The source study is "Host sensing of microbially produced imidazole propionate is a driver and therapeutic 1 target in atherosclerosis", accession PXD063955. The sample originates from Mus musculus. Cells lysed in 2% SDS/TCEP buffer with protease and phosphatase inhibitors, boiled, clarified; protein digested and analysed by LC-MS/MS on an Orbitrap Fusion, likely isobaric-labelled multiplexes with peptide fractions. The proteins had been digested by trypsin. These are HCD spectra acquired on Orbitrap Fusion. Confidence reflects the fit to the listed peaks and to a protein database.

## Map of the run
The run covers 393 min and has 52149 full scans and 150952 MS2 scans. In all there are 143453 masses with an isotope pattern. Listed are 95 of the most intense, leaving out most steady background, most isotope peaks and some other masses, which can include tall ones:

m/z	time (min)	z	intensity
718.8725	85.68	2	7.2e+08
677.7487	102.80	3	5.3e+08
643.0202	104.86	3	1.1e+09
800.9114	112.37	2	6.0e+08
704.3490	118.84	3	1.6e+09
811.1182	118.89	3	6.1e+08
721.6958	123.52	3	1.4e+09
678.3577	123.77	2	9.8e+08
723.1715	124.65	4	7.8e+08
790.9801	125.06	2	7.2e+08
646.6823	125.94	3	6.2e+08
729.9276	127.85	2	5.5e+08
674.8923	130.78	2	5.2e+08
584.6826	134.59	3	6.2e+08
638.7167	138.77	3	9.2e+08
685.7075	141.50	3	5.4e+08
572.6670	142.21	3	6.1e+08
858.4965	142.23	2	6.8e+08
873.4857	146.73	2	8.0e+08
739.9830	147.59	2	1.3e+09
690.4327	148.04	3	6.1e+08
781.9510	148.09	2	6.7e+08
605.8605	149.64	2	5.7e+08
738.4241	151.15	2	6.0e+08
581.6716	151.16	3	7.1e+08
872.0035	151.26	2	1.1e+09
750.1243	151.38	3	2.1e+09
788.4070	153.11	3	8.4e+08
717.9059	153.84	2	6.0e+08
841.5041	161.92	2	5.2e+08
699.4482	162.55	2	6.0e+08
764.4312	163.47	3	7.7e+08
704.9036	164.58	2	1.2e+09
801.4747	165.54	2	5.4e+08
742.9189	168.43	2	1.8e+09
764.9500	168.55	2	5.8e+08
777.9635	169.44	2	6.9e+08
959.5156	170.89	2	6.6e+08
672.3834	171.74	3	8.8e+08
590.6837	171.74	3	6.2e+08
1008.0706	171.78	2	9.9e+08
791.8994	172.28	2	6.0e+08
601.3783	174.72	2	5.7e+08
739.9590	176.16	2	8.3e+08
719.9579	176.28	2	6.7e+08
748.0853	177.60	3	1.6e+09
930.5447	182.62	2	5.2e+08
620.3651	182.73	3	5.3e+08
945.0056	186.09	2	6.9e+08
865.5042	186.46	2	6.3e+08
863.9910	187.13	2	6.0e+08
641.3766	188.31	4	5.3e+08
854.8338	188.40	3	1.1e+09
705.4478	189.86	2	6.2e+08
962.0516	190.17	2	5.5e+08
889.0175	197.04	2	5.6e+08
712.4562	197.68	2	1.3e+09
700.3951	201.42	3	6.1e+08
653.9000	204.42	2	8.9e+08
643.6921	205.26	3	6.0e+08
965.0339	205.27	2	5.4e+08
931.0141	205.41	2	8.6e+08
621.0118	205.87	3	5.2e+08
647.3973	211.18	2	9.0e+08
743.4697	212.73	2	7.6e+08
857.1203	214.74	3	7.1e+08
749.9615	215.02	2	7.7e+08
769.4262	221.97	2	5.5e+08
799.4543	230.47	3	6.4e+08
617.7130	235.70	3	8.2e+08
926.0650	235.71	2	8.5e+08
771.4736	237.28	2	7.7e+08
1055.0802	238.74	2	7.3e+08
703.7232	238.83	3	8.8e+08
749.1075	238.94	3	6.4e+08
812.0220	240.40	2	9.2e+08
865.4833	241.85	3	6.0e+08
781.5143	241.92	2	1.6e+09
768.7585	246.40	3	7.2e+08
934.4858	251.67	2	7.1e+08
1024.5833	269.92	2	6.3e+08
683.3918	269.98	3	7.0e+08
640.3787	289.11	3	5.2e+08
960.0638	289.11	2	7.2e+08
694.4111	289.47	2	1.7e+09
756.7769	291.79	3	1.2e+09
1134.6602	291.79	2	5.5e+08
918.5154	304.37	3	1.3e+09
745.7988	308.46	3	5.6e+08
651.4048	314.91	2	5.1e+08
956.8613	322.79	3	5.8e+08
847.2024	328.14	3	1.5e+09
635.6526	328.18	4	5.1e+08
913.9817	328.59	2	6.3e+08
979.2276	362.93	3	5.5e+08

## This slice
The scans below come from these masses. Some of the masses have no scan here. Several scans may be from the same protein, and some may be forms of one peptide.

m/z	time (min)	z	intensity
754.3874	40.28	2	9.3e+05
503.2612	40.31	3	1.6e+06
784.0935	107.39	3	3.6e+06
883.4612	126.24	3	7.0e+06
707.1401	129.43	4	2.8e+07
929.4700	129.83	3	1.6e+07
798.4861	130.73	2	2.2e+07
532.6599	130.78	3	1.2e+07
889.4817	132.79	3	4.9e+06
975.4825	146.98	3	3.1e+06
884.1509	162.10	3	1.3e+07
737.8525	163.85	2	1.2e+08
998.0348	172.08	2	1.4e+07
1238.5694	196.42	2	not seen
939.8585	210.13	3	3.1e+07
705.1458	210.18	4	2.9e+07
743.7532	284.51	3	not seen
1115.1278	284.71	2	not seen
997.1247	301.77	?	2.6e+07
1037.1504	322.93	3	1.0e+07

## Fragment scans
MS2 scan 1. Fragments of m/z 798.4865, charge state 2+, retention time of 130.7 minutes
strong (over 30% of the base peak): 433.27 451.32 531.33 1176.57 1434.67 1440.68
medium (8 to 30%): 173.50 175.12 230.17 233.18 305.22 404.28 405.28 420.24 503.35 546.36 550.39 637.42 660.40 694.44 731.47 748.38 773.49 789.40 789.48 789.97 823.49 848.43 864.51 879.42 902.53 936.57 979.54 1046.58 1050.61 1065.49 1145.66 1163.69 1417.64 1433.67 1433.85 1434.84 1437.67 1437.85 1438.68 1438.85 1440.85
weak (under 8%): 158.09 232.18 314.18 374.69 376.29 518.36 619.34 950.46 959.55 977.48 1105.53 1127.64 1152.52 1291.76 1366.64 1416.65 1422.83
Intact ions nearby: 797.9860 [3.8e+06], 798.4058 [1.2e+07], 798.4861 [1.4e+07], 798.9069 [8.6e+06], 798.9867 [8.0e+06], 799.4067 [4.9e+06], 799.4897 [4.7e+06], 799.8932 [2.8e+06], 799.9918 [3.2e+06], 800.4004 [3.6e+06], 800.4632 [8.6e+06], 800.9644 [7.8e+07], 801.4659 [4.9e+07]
Shortlist:
1. [TMTpro]-QINLEGSVK[TMTpro] [almost certain]
Source protein: Caveolae-associated protein 2 (Cavin2, Q63918)
Peaks accounted for: 305.22: whole tag; 405.28: a1+; 433.27: b1+; 451.32: y1+; 518.36: a2+; 546.36: b2+; 550.39: y2+; 637.42: y3+; 660.40: b3+; 694.44: y4+; 773.49: b4+; 789.48: parent-H2O++; 789.97: parent-NH3++; 823.49: y5+; 902.53: b5+; 936.57: y6+; 959.55: b6+; 1046.58: b7+; 1050.61: y7+; 1127.64: b8-H2O+; 1145.66: b8+; 1163.69: y8+
Probably mixed in: [TMTpro]-DAQEMADSLGVR (2+), giving 175.12: y1+; 531.33: y5+; 619.34: b3+; 748.38: b4+; 848.43: y8+; 879.42: b5+; 950.46: b6+; 977.48: y9+; 1065.49: b7+; 1105.53: y10+; 1152.52: b8+; 1176.57: y11+

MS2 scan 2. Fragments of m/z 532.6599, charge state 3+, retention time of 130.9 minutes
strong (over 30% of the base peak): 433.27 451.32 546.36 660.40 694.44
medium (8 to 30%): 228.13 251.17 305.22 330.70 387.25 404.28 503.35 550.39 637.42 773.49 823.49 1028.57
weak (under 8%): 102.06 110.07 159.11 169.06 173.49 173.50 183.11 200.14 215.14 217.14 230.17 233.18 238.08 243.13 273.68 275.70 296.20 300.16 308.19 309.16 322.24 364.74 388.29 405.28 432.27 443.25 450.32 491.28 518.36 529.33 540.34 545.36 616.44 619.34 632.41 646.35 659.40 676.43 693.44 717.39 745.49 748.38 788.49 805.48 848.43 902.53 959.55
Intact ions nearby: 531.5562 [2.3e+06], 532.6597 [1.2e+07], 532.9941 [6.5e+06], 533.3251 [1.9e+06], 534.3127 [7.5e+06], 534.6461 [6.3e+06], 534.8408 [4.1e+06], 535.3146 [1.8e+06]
Same neutral mass as scan 1, in a different charge state and at about the same time. The peaks in common include that scan's b4+, b5+, b6+, y1+, y2+, y3+, y4+ and y5+.
Shortlist:
1. [TMTpro]-QINLEGSVK[TMTpro] [almost certain]
Source protein: Caveolae-associated protein 2 (Cavin2, Q63918)
Peaks accounted for: 102.06: E immonium; 200.14: IN-CO internal; 215.14: LE-CO internal; 228.13: IN internal; 243.13: LE internal; 275.70: y2++; 300.16: LEG internal; 305.22: whole tag; 405.28: a1+; 433.27: b1+; 451.32: y1+; 518.36: a2+; 529.33: b2-NH3+; 546.36: b2+; 550.39: y2+; 632.41: a3+; 637.42: y3+; 660.40: b3+; 676.43: y4-H2O+; 694.44: y4+; 745.49: a4+; 773.49: b4+; 805.48: y5-H2O+; 823.49: y5+; 902.53: b5+; 959.55: b6+; 1028.57: b7-H2O+

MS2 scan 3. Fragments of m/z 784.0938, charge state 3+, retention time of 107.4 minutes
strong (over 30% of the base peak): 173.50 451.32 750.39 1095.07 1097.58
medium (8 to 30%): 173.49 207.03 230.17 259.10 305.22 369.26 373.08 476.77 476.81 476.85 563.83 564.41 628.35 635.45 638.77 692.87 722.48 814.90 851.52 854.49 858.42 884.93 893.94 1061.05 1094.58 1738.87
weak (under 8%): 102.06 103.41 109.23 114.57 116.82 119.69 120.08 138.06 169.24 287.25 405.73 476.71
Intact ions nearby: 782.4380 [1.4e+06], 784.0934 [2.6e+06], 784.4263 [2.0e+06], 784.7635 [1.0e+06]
Shortlist:
1. [TMTpro]-K[TMTpro]MEEEEDESALK[TMTpro] [almost certain]
Source protein: DNA replication licensing factor MCM6 (Mcm6, P97311)
Peaks accounted for: 102.06: E immonium; 305.22: whole tag; 369.26: b1++; 451.32: y1+; 563.83: b4++; 564.41: y2+; 628.35: b5++; 635.45: y3+; 692.87: b6++; 722.48: y4+; 750.39: b7++; 814.90: b8++; 851.52: y5+; 858.42: b9++; 884.93: b10-H2O++; 893.94: b10++

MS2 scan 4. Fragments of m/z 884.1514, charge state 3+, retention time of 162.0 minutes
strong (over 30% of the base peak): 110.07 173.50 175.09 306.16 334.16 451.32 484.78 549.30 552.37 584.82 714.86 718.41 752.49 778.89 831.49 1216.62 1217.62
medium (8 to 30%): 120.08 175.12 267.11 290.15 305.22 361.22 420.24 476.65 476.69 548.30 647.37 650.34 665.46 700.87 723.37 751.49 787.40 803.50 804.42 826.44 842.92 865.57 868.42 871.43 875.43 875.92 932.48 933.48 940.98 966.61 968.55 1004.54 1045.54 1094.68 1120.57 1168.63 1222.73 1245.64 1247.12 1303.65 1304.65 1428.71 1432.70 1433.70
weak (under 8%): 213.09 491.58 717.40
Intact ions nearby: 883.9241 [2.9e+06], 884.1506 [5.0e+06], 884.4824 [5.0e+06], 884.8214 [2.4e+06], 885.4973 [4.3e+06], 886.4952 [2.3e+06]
Shortlist:
1. [TMTpro]-DQVAIHEAMEQQTISITK[TMTpro] [almost certain]
Source protein: DNA replication licensing factor MCM6 (Mcm6, P97311)
Peaks accounted for: 110.07: H immonium; 267.11: HE internal; 305.22: whole tag; 420.24: b1+; 451.32: y1+; 484.78: b6++; 548.30: b2+; 549.30: b7++; 552.37: y2+; 584.82: b8++; 647.37: b3+; 650.34: b9++; 665.46: y3+; 714.86: b10++; 718.41: b4+; 752.49: y4+; 778.89: b11++; 803.50: a5+; 831.49: b5+; 842.92: b12++; 865.57: y5+; 940.98: b14-H2O++; 966.61: y6+; 968.55: b6+; 1094.68: y7+; 1168.63: b8+; 1222.73: y8+; 1428.71: b10+

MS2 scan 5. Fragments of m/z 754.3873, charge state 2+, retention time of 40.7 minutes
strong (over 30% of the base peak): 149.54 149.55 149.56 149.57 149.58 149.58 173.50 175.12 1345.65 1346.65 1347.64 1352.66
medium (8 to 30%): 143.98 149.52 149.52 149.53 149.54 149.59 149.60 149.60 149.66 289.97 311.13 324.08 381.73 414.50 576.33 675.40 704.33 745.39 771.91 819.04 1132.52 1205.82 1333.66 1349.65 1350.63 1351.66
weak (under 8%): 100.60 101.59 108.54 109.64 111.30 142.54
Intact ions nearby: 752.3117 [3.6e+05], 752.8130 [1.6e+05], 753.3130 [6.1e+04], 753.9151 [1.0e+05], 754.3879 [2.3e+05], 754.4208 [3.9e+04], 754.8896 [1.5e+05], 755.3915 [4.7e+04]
Shortlist:
1. [TMTpro]-AEAVESAQAGDR [highly likely]
Source protein: DNA replication licensing factor MCM6 (Mcm6, P97311)
Peaks accounted for: 175.12: y1+; 576.33: b3+; 675.40: b4+; 704.33: y7+; 745.39: parent-H2O++; 1132.52: y11+; 1333.66: b11+

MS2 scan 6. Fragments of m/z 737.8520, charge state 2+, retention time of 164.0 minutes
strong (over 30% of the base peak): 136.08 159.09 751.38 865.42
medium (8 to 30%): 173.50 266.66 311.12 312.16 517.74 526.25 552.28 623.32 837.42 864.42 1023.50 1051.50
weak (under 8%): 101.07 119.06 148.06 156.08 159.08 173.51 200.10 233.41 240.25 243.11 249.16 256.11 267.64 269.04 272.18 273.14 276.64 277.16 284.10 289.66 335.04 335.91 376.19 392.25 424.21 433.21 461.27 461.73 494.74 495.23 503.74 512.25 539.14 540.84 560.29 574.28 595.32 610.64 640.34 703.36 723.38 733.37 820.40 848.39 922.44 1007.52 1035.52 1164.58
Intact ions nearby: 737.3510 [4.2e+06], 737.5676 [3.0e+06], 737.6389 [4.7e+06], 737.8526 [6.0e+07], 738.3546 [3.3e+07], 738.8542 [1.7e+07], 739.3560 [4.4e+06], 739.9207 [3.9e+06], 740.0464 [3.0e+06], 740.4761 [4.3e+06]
Shortlist:
1. [TMTpro]-SC[Carbamidomethyl]AQNWIYE [almost certain]
Source protein: Nucleoside diphosphate kinase A (Nme1, P15532)
Peaks accounted for: 101.07: Q immonium; 136.08: Y immonium; 148.06: y1+; 159.09: W immonium; 200.10: AQ internal; 243.11: QN internal; 249.16: IY-CO internal; 277.16: IY internal; 311.12: y2+; 392.25: b1+; 424.21: y3+; 552.28: b2+; 595.32: a3+; 623.32: b3+; 723.38: a4+; 733.37: b4-H2O+; 751.38: b4+; 837.42: a5+; 848.39: b5-NH3+; 865.42: b5+; 1023.50: a6+; 1051.50: b6+; 1164.58: b7+

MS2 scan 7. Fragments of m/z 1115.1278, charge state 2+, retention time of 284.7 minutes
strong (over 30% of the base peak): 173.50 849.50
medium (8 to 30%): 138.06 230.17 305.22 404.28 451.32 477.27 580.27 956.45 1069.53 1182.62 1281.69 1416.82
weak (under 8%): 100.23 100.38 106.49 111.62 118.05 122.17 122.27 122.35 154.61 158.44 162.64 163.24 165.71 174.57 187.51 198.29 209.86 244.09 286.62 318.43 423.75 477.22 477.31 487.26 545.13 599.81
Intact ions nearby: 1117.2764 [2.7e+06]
Shortlist:
1. [TMTpro]-C[Carbamidomethyl]DFTGALIVVPDVSK[TMTpro] [almost certain]
Source protein: DNA replication licensing factor MCM6 (Mcm6, P97311)
Peaks accounted for: 305.22: whole tag; 451.32: y1+; 580.27: b2+; 849.50: y5+; 956.45: b6+; 1069.53: b7+; 1182.62: b8+; 1281.69: b9+

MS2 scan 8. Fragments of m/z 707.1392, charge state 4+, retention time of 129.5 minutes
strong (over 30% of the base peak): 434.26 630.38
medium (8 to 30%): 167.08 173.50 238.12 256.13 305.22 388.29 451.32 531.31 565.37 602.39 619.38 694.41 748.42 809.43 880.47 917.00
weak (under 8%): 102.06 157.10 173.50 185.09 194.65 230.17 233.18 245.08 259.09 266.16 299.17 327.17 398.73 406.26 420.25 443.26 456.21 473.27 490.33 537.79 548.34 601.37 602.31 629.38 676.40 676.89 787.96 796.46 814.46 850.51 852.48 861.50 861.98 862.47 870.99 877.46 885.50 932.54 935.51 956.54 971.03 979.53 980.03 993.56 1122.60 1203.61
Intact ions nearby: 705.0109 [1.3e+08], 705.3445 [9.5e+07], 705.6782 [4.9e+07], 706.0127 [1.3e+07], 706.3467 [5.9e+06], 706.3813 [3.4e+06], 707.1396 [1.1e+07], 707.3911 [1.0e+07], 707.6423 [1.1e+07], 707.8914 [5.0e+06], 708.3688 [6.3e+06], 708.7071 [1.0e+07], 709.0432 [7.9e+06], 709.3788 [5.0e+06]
Shortlist:
1. [TMTpro]-EPVPSAAEGK[TMTpro]EELADENK[TMTpro] [almost certain]
Source protein: Caveolae-associated protein 2 (Cavin2, Q63918)
Peaks accounted for: 102.06: E immonium; 157.10: PS-CO internal; 167.08: PS-H2O internal; 185.09: PS internal; 238.12: PSA-H2O internal; 245.08: DE internal; 256.13: PSA internal; 259.09: EE internal; 305.22: whole tag; 327.17: PSAA internal; 406.26: a1+; 434.26: b1+; 451.32: y1+; 456.21: PSAAE internal; 490.33: GK[TMTpro] internal; 531.31: b2+; 548.34: y2-NH3+; 565.37: y2+; 601.37: EGK[TMTpro]-H2O internal; 602.39: a3+; 619.38: EGK[TMTpro] internal; 630.38: b3+; 676.40: y3-H2O+; 694.41: y3+; 748.42: EGK[TMTpro]E internal; 787.96: b10++; 796.46: b5-H2O+; 809.43: y4+; 814.46: b5+; 852.48: b11++; 861.98: y10-H2O++; 862.47: y5-H2O+; 870.99: y10++; 880.47: y5+; 885.50: b6+; 917.00: b12++; 935.51: y11++; 956.54: b7+; 971.03: y12++; 993.56: y6+; 1122.60: y7+

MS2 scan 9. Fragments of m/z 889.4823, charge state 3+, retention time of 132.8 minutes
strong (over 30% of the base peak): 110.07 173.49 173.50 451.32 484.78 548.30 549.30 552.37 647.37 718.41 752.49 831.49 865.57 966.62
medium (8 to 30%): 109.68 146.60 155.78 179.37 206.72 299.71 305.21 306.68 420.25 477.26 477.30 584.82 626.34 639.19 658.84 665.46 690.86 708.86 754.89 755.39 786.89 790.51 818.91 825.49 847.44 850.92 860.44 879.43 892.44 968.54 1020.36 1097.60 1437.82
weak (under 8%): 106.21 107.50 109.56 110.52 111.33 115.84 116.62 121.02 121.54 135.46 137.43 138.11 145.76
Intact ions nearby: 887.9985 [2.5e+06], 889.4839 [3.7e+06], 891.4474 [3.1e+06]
Compared with scan 4, this peptide measures about 15.99 Da heavier. Recurring here: scan 4's b7++, b8++, y1+, y2+, y3+, y4+, y5+ and y6+. Shifted by that mass, divided by the ion's charge: scan 4's b11++ to 786.89, b12++ to 850.92.
Shortlist:
1. [TMTpro]-DQVAIHEAM[Oxidation]EQQTISITK[TMTpro] [almost certain]
Source protein: DNA replication licensing factor MCM6 (Mcm6, P97311)
Peaks accounted for: 110.07: H immonium; 305.21: whole tag; 420.25: b1+; 451.32: y1+; 484.78: b6++; 548.30: b2+; 549.30: b7++; 552.37: y2+; 584.82: b8++; 647.37: b3+; 665.46: y3+; 718.41: b4+; 752.49: y4+; 786.89: b11++; 831.49: b5+; 850.92: b12++; 865.57: y5+; 892.44: b13-H2O++; 966.62: y6+; 1097.60: b7+

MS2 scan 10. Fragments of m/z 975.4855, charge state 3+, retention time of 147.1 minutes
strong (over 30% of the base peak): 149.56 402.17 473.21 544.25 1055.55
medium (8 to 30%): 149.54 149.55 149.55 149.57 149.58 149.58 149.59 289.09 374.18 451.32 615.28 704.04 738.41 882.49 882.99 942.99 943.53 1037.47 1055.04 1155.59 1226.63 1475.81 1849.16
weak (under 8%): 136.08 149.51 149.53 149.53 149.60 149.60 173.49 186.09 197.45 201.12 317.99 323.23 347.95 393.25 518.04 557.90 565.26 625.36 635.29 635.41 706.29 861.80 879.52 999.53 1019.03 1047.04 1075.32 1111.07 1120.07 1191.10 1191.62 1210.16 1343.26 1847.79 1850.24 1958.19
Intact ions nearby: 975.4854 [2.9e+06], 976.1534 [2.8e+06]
Shortlist:
1. [Acetyl]-MDLAAAAEPGAGSQHPEVRDEVAEK[TMTpro] [almost certain]
Source protein: DNA replication licensing factor MCM6 (Mcm6, P97311)
Peaks accounted for: 186.09: GAG internal; 289.09: b2+; 374.18: a3+; 402.17: b3+; 451.32: y1+; 473.21: b4+; 544.25: b5+; 615.28: b6+; 625.36: y8++; 738.41: y10++; 879.52: y5+; 942.99: y14++; 1047.04: y17-NH3++; 1055.55: y17++; 1111.07: y18-H2O++; 1120.07: y18++; 1155.59: y19++; 1191.10: y20++; 1226.63: y21++; 1475.81: y10+

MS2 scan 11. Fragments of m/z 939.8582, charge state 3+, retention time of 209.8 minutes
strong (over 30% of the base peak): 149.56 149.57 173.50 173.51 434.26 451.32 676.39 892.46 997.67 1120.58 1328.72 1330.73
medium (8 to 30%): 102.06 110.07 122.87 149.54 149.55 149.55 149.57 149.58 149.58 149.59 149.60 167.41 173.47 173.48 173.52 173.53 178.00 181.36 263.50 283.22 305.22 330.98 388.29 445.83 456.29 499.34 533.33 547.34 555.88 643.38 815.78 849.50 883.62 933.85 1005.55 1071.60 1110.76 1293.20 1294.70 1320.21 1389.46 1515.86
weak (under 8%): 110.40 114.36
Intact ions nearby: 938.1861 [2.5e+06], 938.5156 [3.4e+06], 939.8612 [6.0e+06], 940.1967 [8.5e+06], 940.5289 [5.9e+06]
Shortlist:
1. [TMTpro]-EIESEIDSEEELINK[TMTpro]K[TMTpro] [almost certain]
Source protein: DNA replication licensing factor MCM6 (Mcm6, P97311)
Peaks accounted for: 102.06: E immonium; 305.22: whole tag; 434.26: b1+; 451.32: y1+; 499.34: y3++; 547.34: b2+; 555.88: y4++; 676.39: b3+; 849.50: y9++; 883.62: y2+; 892.46: b5+; 997.67: y3+; 1005.55: b6+; 1071.60: y13++; 1110.76: y4+; 1120.58: b7+

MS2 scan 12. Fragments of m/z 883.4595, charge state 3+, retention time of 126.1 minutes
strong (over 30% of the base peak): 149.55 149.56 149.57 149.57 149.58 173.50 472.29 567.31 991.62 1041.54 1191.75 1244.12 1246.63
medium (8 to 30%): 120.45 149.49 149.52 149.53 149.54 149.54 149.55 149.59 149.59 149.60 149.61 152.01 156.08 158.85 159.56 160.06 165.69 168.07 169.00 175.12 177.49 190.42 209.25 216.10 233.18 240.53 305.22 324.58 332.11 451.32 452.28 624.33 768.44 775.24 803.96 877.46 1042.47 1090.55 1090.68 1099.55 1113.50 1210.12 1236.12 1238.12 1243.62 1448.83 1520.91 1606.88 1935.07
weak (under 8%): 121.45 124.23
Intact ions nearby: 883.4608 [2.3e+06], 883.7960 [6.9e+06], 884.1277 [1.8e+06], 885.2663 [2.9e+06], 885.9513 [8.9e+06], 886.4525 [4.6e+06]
Shortlist:
1. [TMTpro]-FN[Deamidated]GSSEDASQETVSK[TMTpro]PSLR [almost certain]
Source protein: DNA replication licensing factor MCM6 (Mcm6, P97311)
Peaks accounted for: 175.12: y1+; 305.22: whole tag; 332.11: SED internal; 452.28: b1+; 472.29: y4+; 567.31: b2+; 624.33: b3+; 768.44: y11++; 803.96: y12++; 877.46: parent-H2O+++; 991.62: y6+; 1041.54: y17++; 1042.47: b7+; 1090.55: y18-NH3++; 1090.68: y7+; 1113.50: b8+; 1191.75: y8+; 1448.83: y10+

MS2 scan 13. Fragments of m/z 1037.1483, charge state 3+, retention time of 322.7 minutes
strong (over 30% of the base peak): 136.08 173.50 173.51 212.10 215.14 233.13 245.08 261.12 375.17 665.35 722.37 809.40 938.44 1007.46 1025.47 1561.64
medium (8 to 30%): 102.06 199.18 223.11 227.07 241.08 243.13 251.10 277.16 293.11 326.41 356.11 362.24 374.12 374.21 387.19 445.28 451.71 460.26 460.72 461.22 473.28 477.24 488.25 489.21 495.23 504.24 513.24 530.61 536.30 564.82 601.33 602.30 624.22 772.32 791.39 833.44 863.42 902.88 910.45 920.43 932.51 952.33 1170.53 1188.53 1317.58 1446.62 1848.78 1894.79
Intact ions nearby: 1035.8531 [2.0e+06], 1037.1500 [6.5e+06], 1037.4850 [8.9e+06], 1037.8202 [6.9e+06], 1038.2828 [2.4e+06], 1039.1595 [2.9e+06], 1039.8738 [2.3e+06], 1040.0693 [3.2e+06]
Shortlist:
1. [TMTpro]-GSSEGSESYEEDPYLVVNPNYLLED [almost certain]
Source protein: DNA replication licensing factor MCM6 (Mcm6, P97311)
Peaks accounted for: 102.06: E immonium; 136.08: Y immonium; 245.08: y2-H2O+; 356.11: EED-H2O internal; 362.24: b1+; 374.12: EED internal; 374.21: PYL internal; 375.17: PNY internal; 473.28: PYLV internal; 488.25: PNYL internal; 489.21: NPNY internal; 536.30: b3+; 601.33: PNYLL internal; 665.35: b4+; 722.37: b5+; 791.39: b6-H2O+; 809.40: b6+; 863.42: y7+; 910.45: a7+; 920.43: b7-H2O+; 938.44: b7+; 1007.46: b8-H2O+; 1025.47: b8+; 1170.53: b9-H2O+; 1188.53: b9+; 1317.58: b10+; 1446.62: b11+; 1561.64: b12+

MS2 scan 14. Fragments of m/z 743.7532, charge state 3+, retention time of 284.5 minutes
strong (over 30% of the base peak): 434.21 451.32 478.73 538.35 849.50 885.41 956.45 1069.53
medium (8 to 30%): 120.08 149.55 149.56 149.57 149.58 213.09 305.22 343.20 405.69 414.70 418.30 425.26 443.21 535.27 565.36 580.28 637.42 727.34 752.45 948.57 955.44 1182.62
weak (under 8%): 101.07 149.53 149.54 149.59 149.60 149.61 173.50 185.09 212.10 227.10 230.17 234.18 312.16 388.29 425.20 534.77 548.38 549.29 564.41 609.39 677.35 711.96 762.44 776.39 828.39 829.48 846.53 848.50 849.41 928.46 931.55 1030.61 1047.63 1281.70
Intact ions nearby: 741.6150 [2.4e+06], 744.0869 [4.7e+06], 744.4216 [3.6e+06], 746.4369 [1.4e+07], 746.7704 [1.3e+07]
The same neutral mass as scan 7, at another charge and at about the same time. Recurring here: scan 7's b2+, b6+, b7+, b8+, b9+, y1+ and y5+.
Shortlist:
1. [TMTpro]-C[Carbamidomethyl]DFTGALIVVPDVSK[TMTpro] [almost certain]
Source protein: DNA replication licensing factor MCM6 (Mcm6, P97311)
Peaks accounted for: 120.08: F immonium; 185.09: PD-CO internal; 213.09: PD internal; 305.22: whole tag; 312.16: VPD internal; 343.20: TGAL internal; 425.26: y5++; 451.32: y1+; 538.35: y2+; 580.28: b2+; 637.42: y3+; 727.34: b3+; 752.45: y4+; 828.39: b4+; 849.50: y5+; 885.41: b5+; 928.46: a6+; 931.55: y6-NH3+; 948.57: y6+; 956.45: b6+; 1030.61: y7-NH3+; 1047.63: y7+; 1069.53: b7+; 1182.62: b8+; 1281.70: b9+

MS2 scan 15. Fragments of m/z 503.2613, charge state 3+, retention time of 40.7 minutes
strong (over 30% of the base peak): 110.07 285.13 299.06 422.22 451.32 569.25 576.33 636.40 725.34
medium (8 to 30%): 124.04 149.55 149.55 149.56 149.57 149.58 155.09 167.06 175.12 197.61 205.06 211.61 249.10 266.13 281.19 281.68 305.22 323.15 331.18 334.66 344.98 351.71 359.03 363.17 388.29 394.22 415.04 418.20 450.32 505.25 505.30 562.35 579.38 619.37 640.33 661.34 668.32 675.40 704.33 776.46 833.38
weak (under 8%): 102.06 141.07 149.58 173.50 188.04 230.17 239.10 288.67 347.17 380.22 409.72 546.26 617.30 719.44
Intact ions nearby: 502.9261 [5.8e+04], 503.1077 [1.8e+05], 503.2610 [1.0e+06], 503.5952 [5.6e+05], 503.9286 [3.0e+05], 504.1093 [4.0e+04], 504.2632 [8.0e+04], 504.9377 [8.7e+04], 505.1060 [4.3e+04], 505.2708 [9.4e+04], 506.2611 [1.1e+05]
Same neutral mass as scan 5, at another charge and at about the same time. Recurring here: scan 5's b3+, b4+, y1+ and y7+.
Shortlist:
1. [TMTpro]-AEAVESAQAGDR [highly likely]
Source protein: DNA replication licensing factor MCM6 (Mcm6, P97311)
Peaks accounted for: 102.06: E immonium; 175.12: y1+; 305.22: whole tag; 347.17: y3+; 418.20: y4+; 505.30: b2+; 546.26: y5+; 576.33: b3+; 617.30: y6+; 675.40: b4+; 704.33: y7+; 833.38: y8+

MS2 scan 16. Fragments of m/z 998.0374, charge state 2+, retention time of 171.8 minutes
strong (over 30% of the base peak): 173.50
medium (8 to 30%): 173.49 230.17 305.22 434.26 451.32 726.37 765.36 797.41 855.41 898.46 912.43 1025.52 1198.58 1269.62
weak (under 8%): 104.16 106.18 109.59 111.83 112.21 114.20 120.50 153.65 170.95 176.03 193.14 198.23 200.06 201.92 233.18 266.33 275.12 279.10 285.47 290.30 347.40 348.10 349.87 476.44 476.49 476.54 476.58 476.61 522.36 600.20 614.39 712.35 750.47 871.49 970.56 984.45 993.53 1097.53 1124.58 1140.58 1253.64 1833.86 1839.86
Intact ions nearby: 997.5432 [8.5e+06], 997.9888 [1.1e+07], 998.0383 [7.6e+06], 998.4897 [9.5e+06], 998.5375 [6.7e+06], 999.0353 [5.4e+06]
Shortlist:
1. [TMTpro]-ESEDFIVEQYK[TMTpro] [almost certain]
Source protein: DNA replication licensing factor MCM6 (Mcm6, P97311)
Peaks accounted for: 305.22: whole tag; 434.26: b1+; 451.32: y1+; 614.39: y2+; 765.36: b4+; 871.49: y4+; 912.43: b5+; 970.56: y5+; 1025.52: b6+; 1124.58: b7+; 1253.64: b8+

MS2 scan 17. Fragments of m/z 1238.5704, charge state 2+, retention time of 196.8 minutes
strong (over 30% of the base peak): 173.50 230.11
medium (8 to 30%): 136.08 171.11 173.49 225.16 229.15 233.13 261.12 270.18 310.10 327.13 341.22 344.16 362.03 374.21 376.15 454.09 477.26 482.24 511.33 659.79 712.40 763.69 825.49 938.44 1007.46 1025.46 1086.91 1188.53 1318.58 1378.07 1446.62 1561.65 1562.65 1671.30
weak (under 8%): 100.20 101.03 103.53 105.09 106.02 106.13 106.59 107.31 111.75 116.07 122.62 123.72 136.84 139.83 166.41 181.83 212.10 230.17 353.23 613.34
Against scan 13, the neutral mass is about 633.30 Da lighter. Recurring here: scan 13's b7+, b8+, b9+, b11+ and b12+. Shifted by that mass: scan 13's y7+ to 230.11 (y2+ here).
Shortlist:
1. [TMTpro]-GSSEGSESYEEDPYLVVNPN [highly likely]
Source protein: DNA replication licensing factor MCM6 (Mcm6, P97311)
Peaks accounted for: 136.08: Y immonium; 212.10: y2-H2O+; 230.11: y2+; 327.13: y3-NH3+; 344.16: y3+; 374.21: PYL internal; 376.15: DPY internal; 938.44: b7+; 1007.46: b8-H2O+; 1025.46: b8+; 1188.53: b9+; 1446.62: b11+; 1561.65: b12+; 1562.65: b12+ isotope

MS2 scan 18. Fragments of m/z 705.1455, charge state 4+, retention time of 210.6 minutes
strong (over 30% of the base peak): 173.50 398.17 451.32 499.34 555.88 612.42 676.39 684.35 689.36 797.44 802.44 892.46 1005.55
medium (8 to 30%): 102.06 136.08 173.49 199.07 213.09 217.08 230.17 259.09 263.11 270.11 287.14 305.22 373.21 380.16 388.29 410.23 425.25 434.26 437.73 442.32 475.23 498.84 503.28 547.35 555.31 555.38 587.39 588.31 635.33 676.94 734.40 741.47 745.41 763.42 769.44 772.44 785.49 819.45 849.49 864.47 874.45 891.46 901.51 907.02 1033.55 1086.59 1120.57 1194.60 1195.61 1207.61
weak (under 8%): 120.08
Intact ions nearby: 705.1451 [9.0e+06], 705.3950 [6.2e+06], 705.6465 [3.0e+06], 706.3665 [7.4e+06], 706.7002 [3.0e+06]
The same neutral mass as scan 11, in a different charge state. Recurring here: scan 11's b2+, b3+, b5+, b6+, b7+, y1+, y3++ and y4++.
Shortlist:
1. [TMTpro]-EIESEIDSEEELINK[TMTpro]K[TMTpro] [almost certain]
Source protein: DNA replication licensing factor MCM6 (Mcm6, P97311)
Peaks accounted for: 102.06: E immonium; 199.07: ES-H2O internal; 217.08: ES internal; 259.09: EE internal; 305.22: whole tag; 434.26: b1+; 442.32: y2++; 451.32: y1+; 499.34: y3++; 547.35: b2+; 555.88: y4++; 612.42: y5++; 676.39: b3+; 676.94: y6++; 741.47: y7++; 745.41: b4-H2O+; 763.42: b4+; 864.47: a5+; 874.45: b5-H2O+; 892.46: b5+; 907.02: y10++; 1005.55: b6+; 1120.57: b7+; 1207.61: b8+

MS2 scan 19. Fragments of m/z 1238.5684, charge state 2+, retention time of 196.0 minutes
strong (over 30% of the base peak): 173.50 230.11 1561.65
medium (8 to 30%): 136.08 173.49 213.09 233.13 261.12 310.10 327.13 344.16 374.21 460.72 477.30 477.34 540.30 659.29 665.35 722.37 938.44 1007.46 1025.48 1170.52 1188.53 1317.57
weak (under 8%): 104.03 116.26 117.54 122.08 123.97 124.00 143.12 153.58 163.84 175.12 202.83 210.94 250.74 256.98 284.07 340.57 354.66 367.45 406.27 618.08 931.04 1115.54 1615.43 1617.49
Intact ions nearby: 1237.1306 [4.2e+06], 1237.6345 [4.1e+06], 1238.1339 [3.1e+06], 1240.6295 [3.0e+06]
The same precursor as scan 17. Recurring here: that scan's b7+, b8+, b9+, b12+, y2+ and y3+.
Shortlist:
1. [TMTpro]-GSSEGSESYEEDPYLVVNPN [highly likely]
Source protein: DNA replication licensing factor MCM6 (Mcm6, P97311)
Peaks accounted for: 136.08: Y immonium; 213.09: y2-NH3+; 230.11: y2+; 233.13: PY-CO internal; 261.12: PY internal; 327.13: y3-NH3+; 344.16: y3+; 374.21: PYL internal; 665.35: b4+; 722.37: b5+; 938.44: b7+; 1007.46: b8-H2O+; 1025.48: b8+; 1170.52: b9-H2O+; 1188.53: b9+; 1317.57: b10+; 1561.65: b12+

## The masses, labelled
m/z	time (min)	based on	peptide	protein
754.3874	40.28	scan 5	[TMTpro]-AEAVESAQAGDR	Mcm6
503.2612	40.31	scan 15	[TMTpro]-AEAVESAQAGDR	Mcm6
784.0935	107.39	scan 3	[TMTpro]-K[TMTpro]MEEEEDESALK[TMTpro]	Mcm6
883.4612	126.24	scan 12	[TMTpro]-FN[Deamidated]GSSEDASQETVSK[TMTpro]PSLR	Mcm6
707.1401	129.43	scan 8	[TMTpro]-EPVPSAAEGK[TMTpro]EELADENK[TMTpro]	Cavin2
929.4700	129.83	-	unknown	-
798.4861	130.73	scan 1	[TMTpro]-QINLEGSVK[TMTpro]	Cavin2
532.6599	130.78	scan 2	[TMTpro]-QINLEGSVK[TMTpro]	Cavin2
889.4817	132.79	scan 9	[TMTpro]-DQVAIHEAM[Oxidation]EQQTISITK[TMTpro]	Mcm6
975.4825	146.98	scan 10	[Acetyl]-MDLAAAAEPGAGSQHPEVRDEVAEK[TMTpro]	Mcm6
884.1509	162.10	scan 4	[TMTpro]-DQVAIHEAMEQQTISITK[TMTpro]	Mcm6
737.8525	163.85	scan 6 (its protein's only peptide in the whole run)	[TMTpro]-SC[Carbamidomethyl]AQNWIYE	Nme1 (rests on one peptide)
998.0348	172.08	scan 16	[TMTpro]-ESEDFIVEQYK[TMTpro]	Mcm6
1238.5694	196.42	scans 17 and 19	[TMTpro]-GSSEGSESYEEDPYLVVNPN	Mcm6
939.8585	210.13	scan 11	[TMTpro]-EIESEIDSEEELINK[TMTpro]K[TMTpro]	Mcm6
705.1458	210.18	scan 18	[TMTpro]-EIESEIDSEEELINK[TMTpro]K[TMTpro]	Mcm6
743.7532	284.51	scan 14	[TMTpro]-C[Carbamidomethyl]DFTGALIVVPDVSK[TMTpro]	Mcm6
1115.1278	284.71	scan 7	[TMTpro]-C[Carbamidomethyl]DFTGALIVVPDVSK[TMTpro]	Mcm6
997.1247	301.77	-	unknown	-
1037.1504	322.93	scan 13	[TMTpro]-GSSEGSESYEEDPYLVVNPNYLLED	Mcm6

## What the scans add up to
- Scans 1, 2 and 8: 2 peptides of Caveolae-associated protein 2 (Cavin2, Q63918). These scans cover residues 83-91 and 174-191 of its 418 residues.
- Scans 3, 4, 5, 7, 9, 10, 11, 12, 13, 14, 15, 16, 17, 18 and 19: 10 peptides of DNA replication licensing factor MCM6 (Mcm6, P97311). These scans cover residues 1-25, 230-256, 469-486, 589-599, 696-714, 733-744, 755-770 and 797-821 of its 821 residues.